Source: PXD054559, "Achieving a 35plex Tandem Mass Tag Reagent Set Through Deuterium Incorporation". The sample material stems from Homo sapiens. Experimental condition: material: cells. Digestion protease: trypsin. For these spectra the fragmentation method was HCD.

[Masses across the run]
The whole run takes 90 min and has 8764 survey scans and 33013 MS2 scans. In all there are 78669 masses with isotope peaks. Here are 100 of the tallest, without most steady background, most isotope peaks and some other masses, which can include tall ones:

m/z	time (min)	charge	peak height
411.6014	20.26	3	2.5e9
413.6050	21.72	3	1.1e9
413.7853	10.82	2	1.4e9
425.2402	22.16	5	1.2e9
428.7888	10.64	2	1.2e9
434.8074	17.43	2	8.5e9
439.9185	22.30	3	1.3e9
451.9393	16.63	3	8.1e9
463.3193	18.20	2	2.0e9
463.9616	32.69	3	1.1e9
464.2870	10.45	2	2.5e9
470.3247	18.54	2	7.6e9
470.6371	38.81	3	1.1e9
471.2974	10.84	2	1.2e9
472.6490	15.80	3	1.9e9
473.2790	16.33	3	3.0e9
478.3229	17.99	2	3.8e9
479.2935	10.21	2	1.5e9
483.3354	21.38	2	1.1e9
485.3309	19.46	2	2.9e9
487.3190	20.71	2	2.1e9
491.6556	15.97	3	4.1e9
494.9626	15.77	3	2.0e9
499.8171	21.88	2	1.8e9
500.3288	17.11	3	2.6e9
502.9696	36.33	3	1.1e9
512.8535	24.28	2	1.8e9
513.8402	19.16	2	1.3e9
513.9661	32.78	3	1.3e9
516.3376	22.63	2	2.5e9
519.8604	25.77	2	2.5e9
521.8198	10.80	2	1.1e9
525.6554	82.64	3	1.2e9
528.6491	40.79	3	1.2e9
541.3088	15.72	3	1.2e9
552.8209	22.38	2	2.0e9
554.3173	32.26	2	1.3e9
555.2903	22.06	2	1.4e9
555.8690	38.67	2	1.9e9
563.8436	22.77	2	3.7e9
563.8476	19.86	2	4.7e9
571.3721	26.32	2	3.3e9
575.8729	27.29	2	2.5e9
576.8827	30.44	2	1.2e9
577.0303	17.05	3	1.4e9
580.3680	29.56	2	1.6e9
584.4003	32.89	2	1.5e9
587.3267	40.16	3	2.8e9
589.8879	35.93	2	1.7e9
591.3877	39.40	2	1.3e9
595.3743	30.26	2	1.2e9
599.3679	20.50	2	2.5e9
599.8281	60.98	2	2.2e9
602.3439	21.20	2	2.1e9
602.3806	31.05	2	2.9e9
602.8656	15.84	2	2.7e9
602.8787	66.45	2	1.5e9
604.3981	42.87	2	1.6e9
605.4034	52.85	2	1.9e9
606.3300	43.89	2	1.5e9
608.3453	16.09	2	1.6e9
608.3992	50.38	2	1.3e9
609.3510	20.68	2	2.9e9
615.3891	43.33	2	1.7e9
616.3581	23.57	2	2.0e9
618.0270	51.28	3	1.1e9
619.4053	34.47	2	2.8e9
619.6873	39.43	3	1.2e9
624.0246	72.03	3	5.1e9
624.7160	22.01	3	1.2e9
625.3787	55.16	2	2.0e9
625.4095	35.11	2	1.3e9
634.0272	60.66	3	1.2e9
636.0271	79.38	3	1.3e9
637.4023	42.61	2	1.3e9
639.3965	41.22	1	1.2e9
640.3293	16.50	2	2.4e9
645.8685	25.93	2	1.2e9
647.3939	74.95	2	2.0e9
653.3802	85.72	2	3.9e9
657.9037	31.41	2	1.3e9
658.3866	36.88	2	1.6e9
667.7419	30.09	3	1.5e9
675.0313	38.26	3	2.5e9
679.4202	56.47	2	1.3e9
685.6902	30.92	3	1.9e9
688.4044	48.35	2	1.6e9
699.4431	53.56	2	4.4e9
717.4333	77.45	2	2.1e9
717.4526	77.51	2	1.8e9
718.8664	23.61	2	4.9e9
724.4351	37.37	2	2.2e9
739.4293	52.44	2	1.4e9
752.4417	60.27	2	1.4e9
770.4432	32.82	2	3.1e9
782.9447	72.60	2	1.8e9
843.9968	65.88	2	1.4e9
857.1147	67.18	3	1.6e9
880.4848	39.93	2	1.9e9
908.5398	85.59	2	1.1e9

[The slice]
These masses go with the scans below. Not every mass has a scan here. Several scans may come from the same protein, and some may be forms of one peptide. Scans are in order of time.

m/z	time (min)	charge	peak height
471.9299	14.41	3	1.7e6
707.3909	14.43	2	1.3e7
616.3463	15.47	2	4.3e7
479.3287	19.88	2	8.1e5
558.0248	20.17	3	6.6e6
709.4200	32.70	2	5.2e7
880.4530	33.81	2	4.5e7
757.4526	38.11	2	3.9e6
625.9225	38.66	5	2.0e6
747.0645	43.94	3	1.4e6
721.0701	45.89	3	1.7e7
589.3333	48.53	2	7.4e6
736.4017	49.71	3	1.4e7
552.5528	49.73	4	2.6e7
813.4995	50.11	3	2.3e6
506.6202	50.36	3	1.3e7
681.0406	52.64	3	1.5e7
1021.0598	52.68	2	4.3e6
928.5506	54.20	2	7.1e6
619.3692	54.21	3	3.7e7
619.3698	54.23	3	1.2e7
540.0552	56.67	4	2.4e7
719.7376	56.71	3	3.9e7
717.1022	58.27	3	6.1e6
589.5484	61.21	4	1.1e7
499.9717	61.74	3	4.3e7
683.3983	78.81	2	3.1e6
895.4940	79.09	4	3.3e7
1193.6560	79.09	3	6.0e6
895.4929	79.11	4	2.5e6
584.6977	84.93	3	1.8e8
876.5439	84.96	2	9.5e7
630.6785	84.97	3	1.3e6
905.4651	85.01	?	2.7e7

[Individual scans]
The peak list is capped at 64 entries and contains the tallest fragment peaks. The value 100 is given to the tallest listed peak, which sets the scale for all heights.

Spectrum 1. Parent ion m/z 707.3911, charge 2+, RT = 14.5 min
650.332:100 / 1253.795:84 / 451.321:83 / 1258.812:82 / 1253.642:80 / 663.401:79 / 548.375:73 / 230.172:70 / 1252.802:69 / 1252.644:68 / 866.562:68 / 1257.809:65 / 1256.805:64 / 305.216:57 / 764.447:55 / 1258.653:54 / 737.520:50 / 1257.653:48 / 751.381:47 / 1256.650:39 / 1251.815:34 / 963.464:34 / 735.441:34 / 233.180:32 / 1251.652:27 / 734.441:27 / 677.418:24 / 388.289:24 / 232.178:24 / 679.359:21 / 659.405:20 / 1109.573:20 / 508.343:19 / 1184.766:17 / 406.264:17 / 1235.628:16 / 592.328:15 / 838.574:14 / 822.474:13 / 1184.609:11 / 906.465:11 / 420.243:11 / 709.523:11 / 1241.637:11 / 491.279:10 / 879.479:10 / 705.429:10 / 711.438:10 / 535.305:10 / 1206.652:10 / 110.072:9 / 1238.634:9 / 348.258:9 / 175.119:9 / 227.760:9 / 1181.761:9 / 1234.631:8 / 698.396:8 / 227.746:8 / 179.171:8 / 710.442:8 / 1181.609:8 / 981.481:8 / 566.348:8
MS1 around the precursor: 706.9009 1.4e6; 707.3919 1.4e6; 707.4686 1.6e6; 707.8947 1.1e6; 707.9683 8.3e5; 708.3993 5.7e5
Candidates, best first:
#1 [TMTpro]-TEDTPDK[TMTpro]	99%
Annotation: 305.216 (whole tag); 406.264 (b_1); 451.321 (y_1); 535.305 (b_2); 566.348 (y_2); 650.332 (b_3); 663.401 (y_3); 751.381 (b_4); 764.447 (y_4); 879.479 (y_5); 963.464 (b_6)

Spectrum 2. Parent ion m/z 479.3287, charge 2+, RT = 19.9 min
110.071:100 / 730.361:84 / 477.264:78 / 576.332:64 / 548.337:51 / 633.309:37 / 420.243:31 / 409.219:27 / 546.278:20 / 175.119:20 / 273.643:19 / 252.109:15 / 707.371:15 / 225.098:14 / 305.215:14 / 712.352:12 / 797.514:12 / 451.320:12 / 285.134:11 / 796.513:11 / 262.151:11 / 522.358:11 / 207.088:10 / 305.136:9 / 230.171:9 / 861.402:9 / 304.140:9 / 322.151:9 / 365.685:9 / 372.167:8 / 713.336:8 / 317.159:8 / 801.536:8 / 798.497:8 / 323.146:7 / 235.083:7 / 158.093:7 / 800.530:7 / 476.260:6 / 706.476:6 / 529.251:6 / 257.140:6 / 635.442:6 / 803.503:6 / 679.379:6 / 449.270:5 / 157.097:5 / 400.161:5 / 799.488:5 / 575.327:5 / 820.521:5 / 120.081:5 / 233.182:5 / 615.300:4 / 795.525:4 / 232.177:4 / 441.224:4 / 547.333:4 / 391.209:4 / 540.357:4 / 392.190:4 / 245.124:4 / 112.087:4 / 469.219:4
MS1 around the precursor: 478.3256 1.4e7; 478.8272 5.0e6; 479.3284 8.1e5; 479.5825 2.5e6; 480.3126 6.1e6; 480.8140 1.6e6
Candidates, best first: none found

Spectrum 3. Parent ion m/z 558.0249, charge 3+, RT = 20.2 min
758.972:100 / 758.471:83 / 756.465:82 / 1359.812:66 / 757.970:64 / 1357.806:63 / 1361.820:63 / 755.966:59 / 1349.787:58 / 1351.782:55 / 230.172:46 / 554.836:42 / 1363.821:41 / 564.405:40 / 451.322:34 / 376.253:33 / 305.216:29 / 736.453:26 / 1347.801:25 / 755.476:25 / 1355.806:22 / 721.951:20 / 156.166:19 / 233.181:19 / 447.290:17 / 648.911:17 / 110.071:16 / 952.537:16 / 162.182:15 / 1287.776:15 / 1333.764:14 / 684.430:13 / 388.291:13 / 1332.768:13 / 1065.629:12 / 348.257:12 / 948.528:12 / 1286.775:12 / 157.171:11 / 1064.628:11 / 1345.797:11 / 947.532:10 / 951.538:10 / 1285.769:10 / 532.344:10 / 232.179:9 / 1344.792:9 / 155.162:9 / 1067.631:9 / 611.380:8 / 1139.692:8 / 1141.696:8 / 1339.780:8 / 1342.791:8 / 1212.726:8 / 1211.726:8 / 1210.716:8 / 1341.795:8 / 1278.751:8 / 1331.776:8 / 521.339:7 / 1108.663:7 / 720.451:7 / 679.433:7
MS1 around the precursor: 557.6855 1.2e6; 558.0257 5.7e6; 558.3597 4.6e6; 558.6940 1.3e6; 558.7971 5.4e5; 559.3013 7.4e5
Candidates, best first:
#1 [TMTpro]-AAGK[TMTpro]GDLK[TMTpro]	99%
Annotation: 305.216 (whole tag); 348.257 (a_1); 376.253 (b_1); 447.290 (b_2); 451.322 (y_1); 554.836 (b_6 2+); 564.405 (y_2); 611.380 (b_7 2+); 648.911 (y_7 2+); 679.433 (y_3); 736.453 (y_4); 1108.663 (b_6)

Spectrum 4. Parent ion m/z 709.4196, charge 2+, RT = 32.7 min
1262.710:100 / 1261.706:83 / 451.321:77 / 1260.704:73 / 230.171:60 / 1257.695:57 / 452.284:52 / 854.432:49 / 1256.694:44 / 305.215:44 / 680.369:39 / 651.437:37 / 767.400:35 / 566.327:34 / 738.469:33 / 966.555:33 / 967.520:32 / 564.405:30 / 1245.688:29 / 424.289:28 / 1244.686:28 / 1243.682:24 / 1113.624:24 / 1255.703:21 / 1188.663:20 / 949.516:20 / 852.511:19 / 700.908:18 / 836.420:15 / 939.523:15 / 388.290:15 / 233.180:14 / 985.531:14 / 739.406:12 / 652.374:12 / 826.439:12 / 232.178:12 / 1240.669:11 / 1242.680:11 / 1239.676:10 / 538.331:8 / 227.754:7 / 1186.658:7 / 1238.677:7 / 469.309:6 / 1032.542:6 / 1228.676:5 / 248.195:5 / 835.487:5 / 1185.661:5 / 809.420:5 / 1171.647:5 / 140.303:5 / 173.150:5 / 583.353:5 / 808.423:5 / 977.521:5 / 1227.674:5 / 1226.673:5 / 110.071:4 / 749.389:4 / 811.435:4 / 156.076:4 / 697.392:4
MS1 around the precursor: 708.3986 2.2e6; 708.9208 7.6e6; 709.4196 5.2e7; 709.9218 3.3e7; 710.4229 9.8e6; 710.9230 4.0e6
Candidates, best first:
#1 [TMTpro]-FNNSSLK[TMTpro]	99%
Annotation: 305.215 (whole tag); 424.289 (a_1); 451.321 (y_1); 452.284 (b_1); 538.331 (a_2); 564.405 (y_2); 566.327 (b_2); 651.437 (y_3); 652.374 (a_3); 680.369 (b_3); 700.908 (precursor-NH3 2+); 738.469 (y_4); 739.406 (a_4); 749.389 (b_4-H2O); 767.400 (b_4); 826.439 (a_5); 835.487 (y_5-NH3); 836.420 (b_5-H2O); 852.511 (y_5); 854.432 (b_5); 939.523 (a_6); 949.516 (b_6-H2O); 966.555 (y_6); 967.520 (b_6)

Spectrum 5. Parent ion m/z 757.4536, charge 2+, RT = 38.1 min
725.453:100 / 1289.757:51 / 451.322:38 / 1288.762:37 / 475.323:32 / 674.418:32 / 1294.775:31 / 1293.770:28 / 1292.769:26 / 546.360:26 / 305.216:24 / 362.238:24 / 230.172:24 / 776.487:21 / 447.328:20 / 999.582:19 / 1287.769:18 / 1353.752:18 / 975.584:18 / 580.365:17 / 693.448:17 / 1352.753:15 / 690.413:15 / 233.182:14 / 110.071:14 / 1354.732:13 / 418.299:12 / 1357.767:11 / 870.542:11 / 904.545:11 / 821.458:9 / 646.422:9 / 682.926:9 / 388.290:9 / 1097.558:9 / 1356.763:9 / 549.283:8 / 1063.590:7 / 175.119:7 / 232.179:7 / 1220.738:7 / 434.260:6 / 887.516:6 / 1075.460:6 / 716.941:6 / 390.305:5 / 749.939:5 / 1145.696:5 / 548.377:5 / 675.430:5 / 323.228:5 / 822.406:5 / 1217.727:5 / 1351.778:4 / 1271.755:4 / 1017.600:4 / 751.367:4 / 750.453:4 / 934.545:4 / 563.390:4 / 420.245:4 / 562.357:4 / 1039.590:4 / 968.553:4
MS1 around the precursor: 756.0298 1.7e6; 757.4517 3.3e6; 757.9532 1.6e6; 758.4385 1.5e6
Candidates, best first:
#1 [TMTpro]-GIAQM[Oxidation]LEK[TMTpro]	99%
Annotation: 305.216 (whole tag); 362.238 (b_1); 447.328 (a_2); 451.322 (y_1); 475.323 (b_2); 546.360 (b_3); 562.357 (y_2-H2O); 580.365 (y_2); 646.422 (a_4); 674.418 (b_4); 675.430 (y_3-H2O); 693.448 (y_3); 725.453 (precursor-CH4SO 2+); 776.487 (y_4-CH4SO); 821.458 (b_5); 870.542 (b_6-CH4SO); 904.545 (y_5-CH4SO); 934.545 (b_6); 968.553 (y_5); 975.584 (y_6-CH4SO); 999.582 (b_7-CH4SO); 1039.590 (y_6); 1063.590 (b_7)

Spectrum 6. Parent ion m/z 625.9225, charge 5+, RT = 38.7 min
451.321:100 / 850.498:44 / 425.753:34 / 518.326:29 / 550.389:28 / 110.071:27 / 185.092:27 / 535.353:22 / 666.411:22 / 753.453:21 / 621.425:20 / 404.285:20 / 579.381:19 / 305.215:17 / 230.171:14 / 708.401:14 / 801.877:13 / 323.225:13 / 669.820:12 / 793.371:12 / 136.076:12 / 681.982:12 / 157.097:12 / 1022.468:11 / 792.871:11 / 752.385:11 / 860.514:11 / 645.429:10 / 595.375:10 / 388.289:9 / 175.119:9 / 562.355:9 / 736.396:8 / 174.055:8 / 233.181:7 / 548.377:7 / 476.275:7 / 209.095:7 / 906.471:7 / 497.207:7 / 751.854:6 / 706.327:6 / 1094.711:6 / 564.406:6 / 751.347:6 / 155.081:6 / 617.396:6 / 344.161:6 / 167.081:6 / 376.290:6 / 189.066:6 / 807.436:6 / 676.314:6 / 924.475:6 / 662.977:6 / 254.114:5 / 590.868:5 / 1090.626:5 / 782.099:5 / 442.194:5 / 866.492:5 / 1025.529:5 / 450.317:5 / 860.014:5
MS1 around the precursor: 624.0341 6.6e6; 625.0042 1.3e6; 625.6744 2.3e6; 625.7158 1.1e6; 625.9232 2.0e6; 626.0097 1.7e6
Candidates, best first:
#1 [TMTpro]-DNGDGTHTVHYTPATDGPYTVAVK[TMTpro] at M+1	90%
Annotation: 110.071 (immonium H); 136.076 (immonium Y); 305.215 (whole tag); 442.194 (int(PATDG)); 451.321 (y_1); 550.389 (y_2); 621.425 (y_3); 662.977 (b_16 3+); 669.820 (b_10 2+); 681.982 (b_17 3+); 706.327 (b_4); 751.347 (b_11 2+); 751.854 (b_11 2+ M+1); 792.871 (b_12-H2O 2+); 793.371 (b_12-NH3 2+); 801.877 (b_12 2+); 1022.468 (b_17 2+)

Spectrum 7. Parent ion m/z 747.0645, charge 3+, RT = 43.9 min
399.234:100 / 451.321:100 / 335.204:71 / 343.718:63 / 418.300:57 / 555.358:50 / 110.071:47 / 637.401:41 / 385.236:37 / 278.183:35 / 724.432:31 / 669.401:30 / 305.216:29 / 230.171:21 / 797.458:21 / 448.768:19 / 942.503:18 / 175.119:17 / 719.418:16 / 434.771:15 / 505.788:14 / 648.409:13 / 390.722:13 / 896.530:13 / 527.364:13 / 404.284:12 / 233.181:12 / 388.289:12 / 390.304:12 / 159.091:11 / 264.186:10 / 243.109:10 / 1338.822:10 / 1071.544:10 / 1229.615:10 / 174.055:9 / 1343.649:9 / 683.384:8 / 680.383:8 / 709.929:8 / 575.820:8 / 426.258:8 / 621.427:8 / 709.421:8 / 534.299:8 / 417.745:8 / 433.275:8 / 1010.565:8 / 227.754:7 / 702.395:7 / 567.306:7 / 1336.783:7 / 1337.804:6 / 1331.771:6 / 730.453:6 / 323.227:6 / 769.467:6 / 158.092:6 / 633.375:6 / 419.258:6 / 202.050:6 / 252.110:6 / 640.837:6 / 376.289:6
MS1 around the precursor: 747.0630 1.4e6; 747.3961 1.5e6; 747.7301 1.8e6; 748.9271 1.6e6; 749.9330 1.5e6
Candidates, best first: unassigned

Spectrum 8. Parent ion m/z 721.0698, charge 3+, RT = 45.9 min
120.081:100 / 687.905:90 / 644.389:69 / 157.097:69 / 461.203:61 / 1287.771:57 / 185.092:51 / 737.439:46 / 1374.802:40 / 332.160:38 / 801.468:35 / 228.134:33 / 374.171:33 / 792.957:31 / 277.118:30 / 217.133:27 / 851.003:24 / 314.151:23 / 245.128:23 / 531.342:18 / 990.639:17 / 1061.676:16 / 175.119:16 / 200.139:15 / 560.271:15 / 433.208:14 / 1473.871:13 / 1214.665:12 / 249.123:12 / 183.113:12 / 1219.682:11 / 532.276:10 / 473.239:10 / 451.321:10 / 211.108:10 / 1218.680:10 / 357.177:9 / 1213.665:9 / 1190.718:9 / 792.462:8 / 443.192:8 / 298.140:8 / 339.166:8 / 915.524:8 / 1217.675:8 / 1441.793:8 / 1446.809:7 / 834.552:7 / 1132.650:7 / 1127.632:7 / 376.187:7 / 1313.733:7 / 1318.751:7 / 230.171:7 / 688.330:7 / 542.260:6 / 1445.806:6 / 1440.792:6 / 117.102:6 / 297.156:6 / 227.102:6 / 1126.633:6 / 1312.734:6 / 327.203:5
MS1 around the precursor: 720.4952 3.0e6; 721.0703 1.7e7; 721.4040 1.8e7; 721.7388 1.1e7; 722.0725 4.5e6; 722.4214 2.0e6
Candidates, best first:
#1 SPFEVQVSPEAGVQK[TMTpro]VR	99%
Annotation: 120.081 (immonium F); 157.097 (a_2); 175.119 (y_1); 185.092 (b_2); 200.139 (int(VQ-CO)); 217.133 (int(PF-CO)); 227.102 (int(PE)); 228.134 (int(VQ)); 245.128 (int(PF)); 249.123 (int(FE-CO)); 277.118 (int(FE)); 298.140 (int(PEA)); 314.151 (b_3-H2O); 327.203 (int(VQV)); 332.160 (b_3); 339.166 (int(EVQ-H2O)); 357.177 (int(EVQ)); 374.171 (int(PFE)); 376.187 (int(FEV)); 433.208 (a_4); 443.192 (b_4-H2O); 461.203 (b_4); 473.239 (int(PFEV)); 531.342 (y_7 2+); 532.276 (a_5); 542.260 (b_5-H2O); 560.271 (b_5); 644.389 (y_9 2+); 687.905 (y_10 2+); 688.330 (b_6); 737.439 (y_11 2+); 792.462 (y_12-H2O 2+); 792.957 (y_12-NH3 2+); 801.468 (y_12 2+); 834.552 (y_4); 851.003 (y_13 2+); 915.524 (y_14 2+); 990.639 (y_6); 1061.676 (y_7); 1190.718 (y_8); 1287.771 (y_9); 1374.802 (y_10); 1473.871 (y_11)

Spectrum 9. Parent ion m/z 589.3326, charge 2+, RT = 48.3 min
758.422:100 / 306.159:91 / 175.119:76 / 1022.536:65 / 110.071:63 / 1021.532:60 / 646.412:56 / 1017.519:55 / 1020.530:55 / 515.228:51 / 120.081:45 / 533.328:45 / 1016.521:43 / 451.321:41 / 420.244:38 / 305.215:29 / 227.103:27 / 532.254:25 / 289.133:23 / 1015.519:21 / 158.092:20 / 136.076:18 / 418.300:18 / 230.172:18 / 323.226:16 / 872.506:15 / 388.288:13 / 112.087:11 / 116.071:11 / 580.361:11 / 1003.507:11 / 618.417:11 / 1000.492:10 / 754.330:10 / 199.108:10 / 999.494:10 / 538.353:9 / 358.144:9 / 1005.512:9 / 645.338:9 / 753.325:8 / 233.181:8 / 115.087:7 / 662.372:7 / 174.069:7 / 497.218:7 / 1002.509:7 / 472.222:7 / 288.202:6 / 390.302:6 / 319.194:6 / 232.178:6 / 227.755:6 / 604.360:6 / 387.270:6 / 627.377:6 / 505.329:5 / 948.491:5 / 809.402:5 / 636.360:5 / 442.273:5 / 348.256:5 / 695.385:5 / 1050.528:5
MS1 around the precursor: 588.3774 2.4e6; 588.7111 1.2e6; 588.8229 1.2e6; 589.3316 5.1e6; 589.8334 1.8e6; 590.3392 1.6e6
Candidates, best first:
#1 [TMTpro]-DLLPEMR	90%
Annotation: 112.087 (immonium R-NH3); 158.092 (y_1-NH3); 175.119 (y_1); 199.108 (int(PE-CO)); 227.103 (int(PE)); 289.133 (y_2-NH3); 305.215 (whole tag); 306.159 (y_2); 358.144 (int(PEM)); 420.244 (b_1); 505.329 (a_2); 515.228 (y_4-NH3); 532.254 (y_4); 533.328 (b_2); 618.417 (a_3); 645.338 (y_5); 646.412 (b_3); 758.422 (y_6); 872.506 (b_5)

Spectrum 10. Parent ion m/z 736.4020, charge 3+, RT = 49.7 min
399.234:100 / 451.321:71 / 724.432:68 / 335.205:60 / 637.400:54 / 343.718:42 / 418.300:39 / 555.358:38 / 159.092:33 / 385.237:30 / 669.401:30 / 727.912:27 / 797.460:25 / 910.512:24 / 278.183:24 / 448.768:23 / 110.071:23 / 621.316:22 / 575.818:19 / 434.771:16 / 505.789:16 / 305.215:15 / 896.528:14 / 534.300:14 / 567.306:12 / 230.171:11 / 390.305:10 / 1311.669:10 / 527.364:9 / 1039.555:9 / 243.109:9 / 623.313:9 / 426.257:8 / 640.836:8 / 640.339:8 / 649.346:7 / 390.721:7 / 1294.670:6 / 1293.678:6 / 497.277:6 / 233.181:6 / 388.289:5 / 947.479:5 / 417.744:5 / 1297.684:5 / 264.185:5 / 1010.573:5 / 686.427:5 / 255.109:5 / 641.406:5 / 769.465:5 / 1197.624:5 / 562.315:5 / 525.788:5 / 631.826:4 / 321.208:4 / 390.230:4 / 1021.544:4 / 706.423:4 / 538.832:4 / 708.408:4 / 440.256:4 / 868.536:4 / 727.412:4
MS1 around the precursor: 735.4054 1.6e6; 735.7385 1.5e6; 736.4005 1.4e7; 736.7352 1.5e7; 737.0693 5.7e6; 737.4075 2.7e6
Candidates, best first:
#1 [TMTpro]-LHNQVNGTEWSWK[TMTpro]	99%
Annotation: 110.071 (immonium H); 159.092 (immonium W); 243.109 (int(NQ)); 278.183 (b_2 2+); 305.215 (whole tag); 335.205 (b_3 2+); 390.230 (b_4-H2O 2+); 390.305 (a_1); 390.721 (b_4-NH3 2+); 399.234 (b_4 2+); 418.300 (b_1); 440.256 (b_5-NH3 2+); 448.768 (b_5 2+); 451.321 (y_1); 497.277 (b_6-NH3 2+); 505.789 (b_6 2+); 525.788 (b_7-NH3 2+); 527.364 (a_2); 534.300 (b_7 2+); 555.358 (b_2); 575.818 (b_8-H2O 2+); 637.400 (y_2); 640.339 (b_9-H2O 2+); 640.836 (b_9-NH3 2+); 641.406 (a_3); 649.346 (b_9 2+); 669.401 (b_3); 706.423 (y_3-H2O); 724.432 (y_3); 769.465 (a_4); 797.460 (b_4); 868.536 (a_5); 896.528 (b_5); 910.512 (y_4); 1010.573 (b_6); 1021.544 (y_5-H2O); 1039.555 (y_5); 1197.624 (y_7); 1297.684 (b_9); 1311.669 (y_8)

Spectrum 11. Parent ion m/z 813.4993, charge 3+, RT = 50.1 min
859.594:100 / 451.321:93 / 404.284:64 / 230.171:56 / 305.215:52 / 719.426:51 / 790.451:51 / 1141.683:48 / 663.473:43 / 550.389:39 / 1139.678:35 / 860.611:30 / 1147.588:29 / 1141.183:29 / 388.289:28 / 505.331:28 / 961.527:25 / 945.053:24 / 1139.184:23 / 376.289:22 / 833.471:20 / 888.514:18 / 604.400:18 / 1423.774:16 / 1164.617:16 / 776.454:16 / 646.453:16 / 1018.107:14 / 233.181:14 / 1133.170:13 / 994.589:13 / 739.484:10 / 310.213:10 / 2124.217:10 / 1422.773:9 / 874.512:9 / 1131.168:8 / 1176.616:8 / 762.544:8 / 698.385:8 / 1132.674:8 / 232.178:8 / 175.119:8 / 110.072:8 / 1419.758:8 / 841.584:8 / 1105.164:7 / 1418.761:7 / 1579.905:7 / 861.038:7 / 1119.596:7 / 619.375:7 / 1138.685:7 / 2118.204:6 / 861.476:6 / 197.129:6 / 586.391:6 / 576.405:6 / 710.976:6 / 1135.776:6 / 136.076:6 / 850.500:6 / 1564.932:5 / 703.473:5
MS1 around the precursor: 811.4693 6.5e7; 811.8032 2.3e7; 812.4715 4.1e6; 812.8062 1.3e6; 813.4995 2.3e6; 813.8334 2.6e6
Candidates, best first:
#1 [TMTpro]-VTVDNQGEK[TMTpro]PVLVK[TMTpro]	99%
Annotation: 197.129 (int(PV)); 305.215 (whole tag); 310.213 (int(PVL)); 376.289 (a_1); 404.284 (b_1); 451.321 (y_1); 505.331 (b_2); 550.389 (y_2); 576.405 (a_3); 586.391 (b_3-H2O); 604.400 (b_3); 619.375 (int(GEK[TMTpro])); 646.453 (y_6 2+); 663.473 (y_3); 710.976 (y_7 2+); 719.426 (b_4); 739.484 (y_8 2+); 762.544 (y_4); 790.451 (b_9 2+); 833.471 (b_5); 859.594 (y_5); 888.514 (b_11 2+); 945.053 (b_12 2+); 961.527 (b_6); 994.589 (b_13 2+); 1018.107 (y_13 2+); 1119.596 (a_8); 1147.588 (b_8); 1579.905 (b_9)

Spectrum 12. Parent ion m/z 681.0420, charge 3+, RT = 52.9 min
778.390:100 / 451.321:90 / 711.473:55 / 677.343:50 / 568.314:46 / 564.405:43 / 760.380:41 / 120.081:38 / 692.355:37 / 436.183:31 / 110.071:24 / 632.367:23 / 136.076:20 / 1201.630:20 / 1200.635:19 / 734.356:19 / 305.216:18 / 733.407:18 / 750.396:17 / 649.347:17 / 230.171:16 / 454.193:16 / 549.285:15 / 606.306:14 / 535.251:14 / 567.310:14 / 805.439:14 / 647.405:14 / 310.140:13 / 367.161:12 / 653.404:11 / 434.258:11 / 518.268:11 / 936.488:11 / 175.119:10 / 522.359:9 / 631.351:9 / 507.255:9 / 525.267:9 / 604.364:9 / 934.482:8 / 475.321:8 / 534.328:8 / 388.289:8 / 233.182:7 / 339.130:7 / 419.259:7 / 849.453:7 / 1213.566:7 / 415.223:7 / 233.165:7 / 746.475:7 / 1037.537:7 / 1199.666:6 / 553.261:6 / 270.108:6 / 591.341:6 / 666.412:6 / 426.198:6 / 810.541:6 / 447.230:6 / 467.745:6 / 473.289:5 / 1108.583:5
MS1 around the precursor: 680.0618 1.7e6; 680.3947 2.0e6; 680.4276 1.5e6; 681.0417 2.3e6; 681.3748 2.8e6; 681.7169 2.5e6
Candidates, best first:
#1 [TMTpro]-EDGATPPDGSVFIK[TMTpro]	99%
Annotation: 120.081 (immonium F); 270.108 (int(PDG)); 305.216 (whole tag); 310.140 (int(PPD)); 367.161 (int(PPDG)); 434.258 (b_1); 451.321 (y_1); 454.193 (int(PPDGS)); 549.285 (b_2); 553.261 (int(PPDGSV)); 564.405 (y_2); 606.306 (b_3); 632.367 (y_9 2+); 649.347 (a_4); 677.343 (b_4); 711.473 (y_3); 750.396 (a_5); 760.380 (b_5-H2O); 778.390 (b_5); 810.541 (y_4); 1213.566 (b_10-H2O)

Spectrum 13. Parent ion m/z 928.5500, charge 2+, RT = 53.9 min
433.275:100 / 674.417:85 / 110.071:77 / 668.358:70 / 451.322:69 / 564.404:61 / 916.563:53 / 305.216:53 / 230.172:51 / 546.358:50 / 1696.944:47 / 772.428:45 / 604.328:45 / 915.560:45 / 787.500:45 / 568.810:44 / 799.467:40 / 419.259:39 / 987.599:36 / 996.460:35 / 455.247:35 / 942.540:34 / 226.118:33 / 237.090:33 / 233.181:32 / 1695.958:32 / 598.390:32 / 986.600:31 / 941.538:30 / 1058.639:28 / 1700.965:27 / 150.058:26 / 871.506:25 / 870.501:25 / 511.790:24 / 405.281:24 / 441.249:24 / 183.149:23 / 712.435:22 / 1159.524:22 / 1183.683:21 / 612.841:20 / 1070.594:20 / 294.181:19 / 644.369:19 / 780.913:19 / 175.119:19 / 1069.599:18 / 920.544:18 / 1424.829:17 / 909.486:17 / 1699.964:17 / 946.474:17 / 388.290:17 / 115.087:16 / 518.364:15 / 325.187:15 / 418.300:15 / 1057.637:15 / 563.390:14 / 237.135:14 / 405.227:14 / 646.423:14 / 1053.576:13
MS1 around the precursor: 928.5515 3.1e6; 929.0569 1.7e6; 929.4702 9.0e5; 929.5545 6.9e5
Candidates, best first:
#1 [TMTpro]-QLQLQAASNFK[TMTpro]	99%
Annotation: 305.216 (whole tag); 405.281 (a_1); 433.275 (b_1); 441.249 (int(QLQA)); 451.322 (y_1); 518.364 (a_2); 546.358 (b_2); 598.390 (y_2); 646.423 (a_3); 674.417 (b_3); 712.435 (y_3); 787.500 (b_4); 799.467 (y_4); 870.501 (y_5); 871.506 (y_5 M+1); 915.560 (b_5); 941.538 (y_6); 942.540 (y_6 M+1); 986.600 (b_6); 987.599 (b_6 M+1); 1057.637 (b_7); 1069.599 (y_7); 1070.594 (y_7 M+1)

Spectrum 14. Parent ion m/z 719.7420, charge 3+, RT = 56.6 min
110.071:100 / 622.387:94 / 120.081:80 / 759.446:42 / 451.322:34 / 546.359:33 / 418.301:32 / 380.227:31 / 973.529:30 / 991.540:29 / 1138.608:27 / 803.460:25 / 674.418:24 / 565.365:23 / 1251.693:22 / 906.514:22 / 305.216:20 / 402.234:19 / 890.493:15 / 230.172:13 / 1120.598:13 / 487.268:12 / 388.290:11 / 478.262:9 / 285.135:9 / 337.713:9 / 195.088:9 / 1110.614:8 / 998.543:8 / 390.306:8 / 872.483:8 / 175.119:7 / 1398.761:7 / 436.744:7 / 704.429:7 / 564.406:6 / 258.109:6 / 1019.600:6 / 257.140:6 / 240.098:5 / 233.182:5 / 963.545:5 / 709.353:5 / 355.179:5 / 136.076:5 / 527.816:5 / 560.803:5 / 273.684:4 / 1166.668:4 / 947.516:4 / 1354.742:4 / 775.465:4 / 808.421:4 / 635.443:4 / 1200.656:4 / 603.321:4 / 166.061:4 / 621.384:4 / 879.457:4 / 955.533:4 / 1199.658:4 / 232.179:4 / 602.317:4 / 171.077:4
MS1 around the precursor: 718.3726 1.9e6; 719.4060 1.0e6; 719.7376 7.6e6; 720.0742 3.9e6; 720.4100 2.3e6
Candidates, best first:
#1 [TMTpro]-LQQESTFLFHGNK[TMTpro]	90%
Annotation: 110.071 (immonium H); 120.081 (immonium F); 195.088 (int(HG)); 240.098 (int(QE-H2O)); 257.140 (int(FH-CO)); 258.109 (int(QE)); 285.135 (int(FH)); 305.216 (whole tag); 380.227 (y_4 2+); 390.306 (a_1); 418.301 (b_1); 451.322 (y_1); 546.359 (b_2); 565.365 (y_2); 622.387 (y_3); 674.418 (b_3); 759.446 (y_4); 775.465 (a_4); 803.460 (b_4); 872.483 (b_5-H2O); 890.493 (b_5); 906.514 (y_5); 963.545 (a_6); 973.529 (b_6-H2O); 991.540 (b_6); 1019.600 (y_6); 1110.614 (a_7); 1120.598 (b_7-H2O); 1138.608 (b_7); 1166.668 (y_7); 1251.693 (b_8); 1354.742 (y_9); 1398.761 (b_9)

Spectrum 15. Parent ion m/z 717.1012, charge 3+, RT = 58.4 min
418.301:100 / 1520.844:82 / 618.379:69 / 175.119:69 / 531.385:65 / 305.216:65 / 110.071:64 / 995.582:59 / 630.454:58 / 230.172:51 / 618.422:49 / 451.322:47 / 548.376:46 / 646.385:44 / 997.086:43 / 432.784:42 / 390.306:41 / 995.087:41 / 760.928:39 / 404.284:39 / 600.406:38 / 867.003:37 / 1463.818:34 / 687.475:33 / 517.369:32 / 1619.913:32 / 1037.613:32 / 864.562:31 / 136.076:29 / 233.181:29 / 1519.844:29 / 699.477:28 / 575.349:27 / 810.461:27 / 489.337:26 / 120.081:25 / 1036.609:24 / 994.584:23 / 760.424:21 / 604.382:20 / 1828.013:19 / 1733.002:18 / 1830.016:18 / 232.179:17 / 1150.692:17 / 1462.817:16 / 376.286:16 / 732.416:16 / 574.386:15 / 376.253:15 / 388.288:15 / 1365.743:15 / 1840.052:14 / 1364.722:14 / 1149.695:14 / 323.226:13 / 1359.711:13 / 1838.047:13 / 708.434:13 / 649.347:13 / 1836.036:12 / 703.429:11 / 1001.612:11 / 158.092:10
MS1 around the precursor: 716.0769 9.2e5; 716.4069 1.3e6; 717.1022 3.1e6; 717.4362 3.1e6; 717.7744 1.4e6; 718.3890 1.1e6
Candidates, best first:
#1 [TMTpro]-ILVGPSEIGDASK[TMTpro]VR	99%
Annotation: 158.092 (y_1-NH3); 175.119 (y_1); 305.216 (whole tag); 390.306 (a_1); 418.301 (b_1); 432.784 (y_5 2+); 531.385 (b_2); 575.349 (y_8 2+); 630.454 (b_3); 687.475 (b_4); 760.424 (y_12 2+); 864.562 (y_5); 1036.609 (y_7); 1149.695 (y_8); 1150.692 (y_8 M+1); 1462.817 (y_11); 1519.844 (y_12)

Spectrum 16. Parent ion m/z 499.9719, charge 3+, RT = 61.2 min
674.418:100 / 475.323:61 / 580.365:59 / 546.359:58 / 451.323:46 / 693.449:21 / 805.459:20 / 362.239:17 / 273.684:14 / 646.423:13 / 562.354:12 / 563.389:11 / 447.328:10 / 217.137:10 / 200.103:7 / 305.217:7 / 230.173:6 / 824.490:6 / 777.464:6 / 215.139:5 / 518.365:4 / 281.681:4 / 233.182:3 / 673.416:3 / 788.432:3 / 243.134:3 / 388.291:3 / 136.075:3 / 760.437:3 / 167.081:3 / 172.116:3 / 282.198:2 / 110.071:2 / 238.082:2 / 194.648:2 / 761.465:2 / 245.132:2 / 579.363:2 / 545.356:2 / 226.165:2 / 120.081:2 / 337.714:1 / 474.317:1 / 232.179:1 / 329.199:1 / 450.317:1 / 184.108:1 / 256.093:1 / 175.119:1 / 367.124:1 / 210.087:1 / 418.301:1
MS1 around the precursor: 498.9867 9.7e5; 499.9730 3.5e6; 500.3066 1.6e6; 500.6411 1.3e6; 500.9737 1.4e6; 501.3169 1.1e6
Compared with scan 5, this peptide measures about 16.00 Da lighter. Shared peaks include scan 5's b_1, b_2, b_3, b_4, y_1, y_2 and y_3. Moved by the same mass: scan 5's b_5 to 805.459.
Candidates, best first:
#1 [TMTpro]-GIAQMLEK[TMTpro]	99%
Annotation: 200.103 (int(AQ)); 215.139 (int(LE-CO)); 217.137 (int(ML-CO)); 226.165 (y_1 2+); 243.134 (int(LE)); 245.132 (int(ML)); 281.681 (y_2-H2O 2+); 305.217 (whole tag); 362.239 (b_1); 447.328 (a_2); 451.323 (y_1); 475.323 (b_2); 518.365 (a_3); 546.359 (b_3); 562.354 (y_2-H2O); 580.365 (y_2); 646.423 (a_4); 674.418 (b_4); 693.449 (y_3); 777.464 (a_5); 788.432 (b_5-NH3); 805.459 (b_5); 824.490 (y_4)

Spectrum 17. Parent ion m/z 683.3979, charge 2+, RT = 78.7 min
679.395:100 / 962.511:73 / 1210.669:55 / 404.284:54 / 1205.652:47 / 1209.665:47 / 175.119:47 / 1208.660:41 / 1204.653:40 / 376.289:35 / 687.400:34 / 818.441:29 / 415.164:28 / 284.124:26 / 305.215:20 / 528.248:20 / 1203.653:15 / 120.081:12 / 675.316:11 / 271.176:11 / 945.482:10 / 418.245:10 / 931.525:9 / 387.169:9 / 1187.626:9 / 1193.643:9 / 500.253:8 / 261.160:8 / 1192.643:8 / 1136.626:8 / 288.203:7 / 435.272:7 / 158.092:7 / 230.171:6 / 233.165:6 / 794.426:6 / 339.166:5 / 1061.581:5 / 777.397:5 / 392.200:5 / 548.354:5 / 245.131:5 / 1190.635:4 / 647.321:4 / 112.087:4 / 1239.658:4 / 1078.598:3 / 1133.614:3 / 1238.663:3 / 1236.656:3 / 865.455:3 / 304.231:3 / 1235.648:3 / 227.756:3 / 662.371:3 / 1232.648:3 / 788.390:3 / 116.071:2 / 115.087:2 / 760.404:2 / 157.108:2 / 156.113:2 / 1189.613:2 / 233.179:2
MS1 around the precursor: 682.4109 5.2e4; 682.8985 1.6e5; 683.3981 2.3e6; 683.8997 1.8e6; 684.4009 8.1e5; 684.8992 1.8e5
Candidates, best first:
#1 [TMTpro]-VPADMIFLR	99%
Annotation: 112.087 (immonium R-NH3); 120.081 (immonium F); 157.108 (y_1-H2O); 158.092 (y_1-NH3); 175.119 (y_1); 233.165 (int(IF-CO)); 245.131 (int(MI)); 261.160 (int(IF)); 271.176 (y_2-NH3); 284.124 (int(PAD)); 288.203 (y_2); 305.215 (whole tag); 376.289 (a_1); 392.200 (int(MIF)); 404.284 (b_1); 415.164 (int(PADM)); 418.245 (y_3-NH3); 435.272 (y_3); 528.248 (int(PADMI)); 548.354 (y_4); 662.371 (y_5-NH3); 675.316 (int(PADMIF)); 679.395 (y_5); 687.400 (b_4); 777.397 (y_6-NH3); 794.426 (y_6); 818.441 (b_5); 865.455 (y_7); 931.525 (b_6); 945.482 (y_8-NH3); 962.511 (y_8); 1078.598 (b_7)

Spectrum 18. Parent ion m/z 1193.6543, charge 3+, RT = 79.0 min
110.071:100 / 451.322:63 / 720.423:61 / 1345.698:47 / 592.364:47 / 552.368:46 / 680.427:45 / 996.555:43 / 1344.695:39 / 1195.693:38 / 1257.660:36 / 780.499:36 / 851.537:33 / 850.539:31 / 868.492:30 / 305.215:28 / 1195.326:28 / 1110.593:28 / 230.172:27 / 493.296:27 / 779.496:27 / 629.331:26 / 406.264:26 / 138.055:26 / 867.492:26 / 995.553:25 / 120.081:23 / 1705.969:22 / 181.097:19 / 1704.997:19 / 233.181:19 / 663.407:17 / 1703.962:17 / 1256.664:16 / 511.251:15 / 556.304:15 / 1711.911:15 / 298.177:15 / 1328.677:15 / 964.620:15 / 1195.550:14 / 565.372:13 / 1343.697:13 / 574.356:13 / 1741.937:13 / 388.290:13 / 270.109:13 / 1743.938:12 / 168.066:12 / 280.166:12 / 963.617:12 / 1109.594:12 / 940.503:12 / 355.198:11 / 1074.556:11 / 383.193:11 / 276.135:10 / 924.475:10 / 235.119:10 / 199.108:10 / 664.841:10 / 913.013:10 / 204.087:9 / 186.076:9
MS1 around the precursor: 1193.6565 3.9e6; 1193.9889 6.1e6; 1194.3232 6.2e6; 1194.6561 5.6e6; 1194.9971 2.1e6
Candidates, best first:
#1 [TMTpro]-TSVQFQNFSPTVVHPGDLQTQLAVQTK[TMTpro]	99%
Annotation: 110.071 (immonium H); 120.081 (immonium F); 181.097 (int(PT-H2O)); 199.108 (int(PT)); 235.119 (int(HP)); 270.109 (int(PGD)); 276.135 (int(QF)); 280.166 (int(PTV-H2O)); 298.177 (int(PTV)); 305.215 (whole tag); 383.193 (int(PGDL)); 406.264 (b_1); 451.322 (y_1); 493.296 (b_2); 511.251 (int(PGDLQ)); 552.368 (y_2); 574.356 (b_3-H2O); 592.364 (b_3); 663.407 (y_3-NH3); 680.427 (y_3); 720.423 (b_4); 779.496 (y_4); 850.539 (y_5); 851.537 (y_5 M+1); 867.492 (b_5); 963.617 (y_6); 995.553 (b_6); 1109.594 (b_7); 1256.664 (b_8); 1343.697 (b_9)

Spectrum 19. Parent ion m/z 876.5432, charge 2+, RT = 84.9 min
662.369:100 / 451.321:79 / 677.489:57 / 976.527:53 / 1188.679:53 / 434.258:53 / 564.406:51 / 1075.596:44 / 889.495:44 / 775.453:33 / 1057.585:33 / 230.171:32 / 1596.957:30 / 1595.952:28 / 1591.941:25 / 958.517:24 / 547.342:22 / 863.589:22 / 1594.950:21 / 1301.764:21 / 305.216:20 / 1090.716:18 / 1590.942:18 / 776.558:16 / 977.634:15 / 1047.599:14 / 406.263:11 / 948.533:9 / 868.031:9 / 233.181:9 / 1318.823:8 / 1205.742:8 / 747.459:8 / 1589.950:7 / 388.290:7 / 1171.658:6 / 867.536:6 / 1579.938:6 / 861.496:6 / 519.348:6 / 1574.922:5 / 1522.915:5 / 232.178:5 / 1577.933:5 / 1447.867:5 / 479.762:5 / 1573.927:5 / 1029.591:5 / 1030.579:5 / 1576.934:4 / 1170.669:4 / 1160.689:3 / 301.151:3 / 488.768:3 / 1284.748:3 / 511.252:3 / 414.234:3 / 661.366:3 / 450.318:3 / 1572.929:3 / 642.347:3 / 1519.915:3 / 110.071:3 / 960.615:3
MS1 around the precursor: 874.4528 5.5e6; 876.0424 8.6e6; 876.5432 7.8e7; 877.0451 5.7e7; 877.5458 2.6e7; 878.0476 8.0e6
Candidates, best first:
#1 [TMTpro]-ELDLNSVLLK[TMTpro]	99%
Annotation: 301.151 (int(NSV)); 305.216 (whole tag); 406.263 (a_1); 414.234 (int(LNSV)); 434.258 (b_1); 451.321 (y_1); 519.348 (a_2); 547.342 (b_2); 564.406 (y_2); 662.369 (b_3); 677.489 (y_3); 747.459 (a_4); 775.453 (b_4); 776.558 (y_4); 861.496 (a_5); 863.589 (y_5); 867.536 (precursor-H2O 2+); 868.031 (precursor-NH3 2+); 889.495 (b_5); 948.533 (a_6); 958.517 (b_6-H2O); 976.527 (b_6); 977.634 (y_6); 1047.599 (a_7); 1057.585 (b_7-H2O); 1075.596 (b_7); 1090.716 (y_7); 1160.689 (a_8); 1170.669 (b_8-H2O); 1171.658 (b_8-NH3); 1188.679 (b_8); 1205.742 (y_8); 1284.748 (b_9-NH3); 1301.764 (b_9); 1318.823 (y_9)

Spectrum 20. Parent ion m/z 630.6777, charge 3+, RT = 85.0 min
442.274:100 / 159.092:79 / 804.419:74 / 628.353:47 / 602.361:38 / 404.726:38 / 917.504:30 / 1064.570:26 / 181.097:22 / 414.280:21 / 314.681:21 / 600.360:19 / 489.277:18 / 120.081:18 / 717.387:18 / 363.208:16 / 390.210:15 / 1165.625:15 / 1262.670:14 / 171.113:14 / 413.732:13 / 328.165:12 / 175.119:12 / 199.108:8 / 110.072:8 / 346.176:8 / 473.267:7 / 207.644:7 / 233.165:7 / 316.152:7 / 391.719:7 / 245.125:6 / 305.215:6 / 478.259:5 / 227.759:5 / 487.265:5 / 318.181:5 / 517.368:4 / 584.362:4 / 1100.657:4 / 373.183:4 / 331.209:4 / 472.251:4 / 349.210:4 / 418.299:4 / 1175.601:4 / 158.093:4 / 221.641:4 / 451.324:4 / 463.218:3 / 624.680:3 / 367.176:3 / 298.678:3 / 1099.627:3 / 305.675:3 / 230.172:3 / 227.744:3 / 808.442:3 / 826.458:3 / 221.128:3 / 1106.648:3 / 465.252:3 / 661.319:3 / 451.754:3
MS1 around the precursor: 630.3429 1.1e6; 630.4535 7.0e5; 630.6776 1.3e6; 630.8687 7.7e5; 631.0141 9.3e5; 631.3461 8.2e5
Candidates, best first:
#1 [TMTpro]-HWPTFISDIVGASR	99%
Annotation: 110.072 (immonium H); 120.081 (immonium F); 158.093 (y_1-NH3); 159.092 (immonium W); 171.113 (int(PT-CO)); 175.119 (y_1); 181.097 (int(PT-H2O)); 199.108 (int(PT)); 221.641 (b_1 2+); 245.125 (y_2-NH3); 305.215 (whole tag); 305.675 (b_2-H2O 2+); 314.681 (b_2 2+); 316.152 (int(ISD)); 328.165 (int(PTF-H2O)); 346.176 (int(PTF)); 363.208 (b_3 2+); 373.183 (y_4-NH3); 390.210 (y_4); 404.726 (b_4-H2O 2+); 413.732 (b_4 2+); 414.280 (a_1); 442.274 (b_1); 463.218 (int(FISD)); 472.251 (y_5-NH3); 478.259 (b_5-H2O 2+); 487.265 (b_5 2+); 489.277 (y_5); 584.362 (y_6-H2O); 600.360 (a_2); 602.361 (y_6); 624.680 (precursor-H2O 3+); 628.353 (b_2); 661.319 (int(PTFISD)); 717.387 (y_7); 804.419 (y_8); 808.442 (b_4-H2O); 826.458 (b_4); 917.504 (y_9); 1064.570 (y_10); 1165.625 (y_11); 1262.670 (y_12)

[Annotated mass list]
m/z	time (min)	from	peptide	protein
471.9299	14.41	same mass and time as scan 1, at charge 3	[TMTpro]-TEDTPDK[TMTpro]	NUP50
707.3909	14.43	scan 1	[TMTpro]-TEDTPDK[TMTpro]	NUP50
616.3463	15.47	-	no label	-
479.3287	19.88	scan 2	no label	-
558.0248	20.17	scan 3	[TMTpro]-AAGK[TMTpro]GDLK[TMTpro]	FLNC
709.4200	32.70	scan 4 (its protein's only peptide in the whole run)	[TMTpro]-FNNSSLK[TMTpro]	HOOK3 (rests on one peptide)
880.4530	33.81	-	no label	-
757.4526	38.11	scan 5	[TMTpro]-GIAQM[Oxidation]LEK[TMTpro]	CSNK2B
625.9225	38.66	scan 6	[TMTpro]-DNGDGTHTVHYTPATDGPYTVAVK[TMTpro] at M+1	FLNC
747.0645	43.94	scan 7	no label	-
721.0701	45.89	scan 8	SPFEVQVSPEAGVQK[TMTpro]VR	FLNC
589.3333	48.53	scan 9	[TMTpro]-DLLPEMR	RNASET2
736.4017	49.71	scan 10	[TMTpro]-LHNQVNGTEWSWK[TMTpro]	XPO1
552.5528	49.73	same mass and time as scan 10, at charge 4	[TMTpro]-LHNQVNGTEWSWK[TMTpro]	XPO1
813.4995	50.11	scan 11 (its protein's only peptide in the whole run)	[TMTpro]-VTVDNQGEK[TMTpro]PVLVK[TMTpro]	POGK (rests on one peptide)
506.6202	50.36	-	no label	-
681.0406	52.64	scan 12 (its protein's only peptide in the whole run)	[TMTpro]-EDGATPPDGSVFIK[TMTpro]	TTC33 (rests on one peptide)
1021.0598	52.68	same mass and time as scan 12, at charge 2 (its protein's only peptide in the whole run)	[TMTpro]-EDGATPPDGSVFIK[TMTpro]	TTC33 (rests on one peptide)
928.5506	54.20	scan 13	[TMTpro]-QLQLQAASNFK[TMTpro]	CSNK2B
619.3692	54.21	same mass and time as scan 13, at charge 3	[TMTpro]-QLQLQAASNFK[TMTpro]	CSNK2B
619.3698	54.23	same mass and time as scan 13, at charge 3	[TMTpro]-QLQLQAASNFK[TMTpro]	CSNK2B
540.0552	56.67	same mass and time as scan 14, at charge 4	[TMTpro]-LQQESTFLFHGNK[TMTpro]	NUP50
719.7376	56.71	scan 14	[TMTpro]-LQQESTFLFHGNK[TMTpro]	NUP50
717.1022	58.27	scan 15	[TMTpro]-ILVGPSEIGDASK[TMTpro]VR	FLNC
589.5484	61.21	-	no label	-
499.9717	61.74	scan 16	[TMTpro]-GIAQMLEK[TMTpro]	CSNK2B
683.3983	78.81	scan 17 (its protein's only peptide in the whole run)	[TMTpro]-VPADMIFLR	ATP9A (rests on one peptide)
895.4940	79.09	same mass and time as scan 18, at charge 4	[TMTpro]-TSVQFQNFSPTVVHPGDLQTQLAVQTK[TMTpro]	AP2A1
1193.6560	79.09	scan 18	[TMTpro]-TSVQFQNFSPTVVHPGDLQTQLAVQTK[TMTpro]	AP2A1
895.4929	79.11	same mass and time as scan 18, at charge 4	[TMTpro]-TSVQFQNFSPTVVHPGDLQTQLAVQTK[TMTpro]	AP2A1
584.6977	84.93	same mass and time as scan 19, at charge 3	[TMTpro]-ELDLNSVLLK[TMTpro]	RNASET2
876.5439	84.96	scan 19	[TMTpro]-ELDLNSVLLK[TMTpro]	RNASET2
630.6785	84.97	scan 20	[TMTpro]-HWPTFISDIVGASR	XPO1
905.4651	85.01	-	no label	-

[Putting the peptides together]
- Scans 1 and 14: 2 peptides of Nuclear pore complex protein Nup50 (NUP50, Q9UKX7). These scans cover residues 230-249 of its 468 residues.
- Scans 3, 6, 8 and 15: 4 peptides of Filamin-C (FLNC, Q14315). These scans cover residues 559-575, 696-703, 1495-1518 and 2031-2045 of its 2725 residues.
- Scans 5, 13 and 16: 2 peptides of Casein kinase II subunit beta (CSNK2B, P67870). These scans cover residues 93-100 and 198-208 of its 215 residues.
- Scans 9 and 19: 2 peptides of Ribonuclease T2 (RNASET2, O00584). These scans cover residues 88-94 and 144-153 of its 256 residues.
- Scans 10 and 20: 2 peptides of Exportin-1 (XPO1, O14980). These scans cover residues 145-158 and 480-492 of its 1071 residues.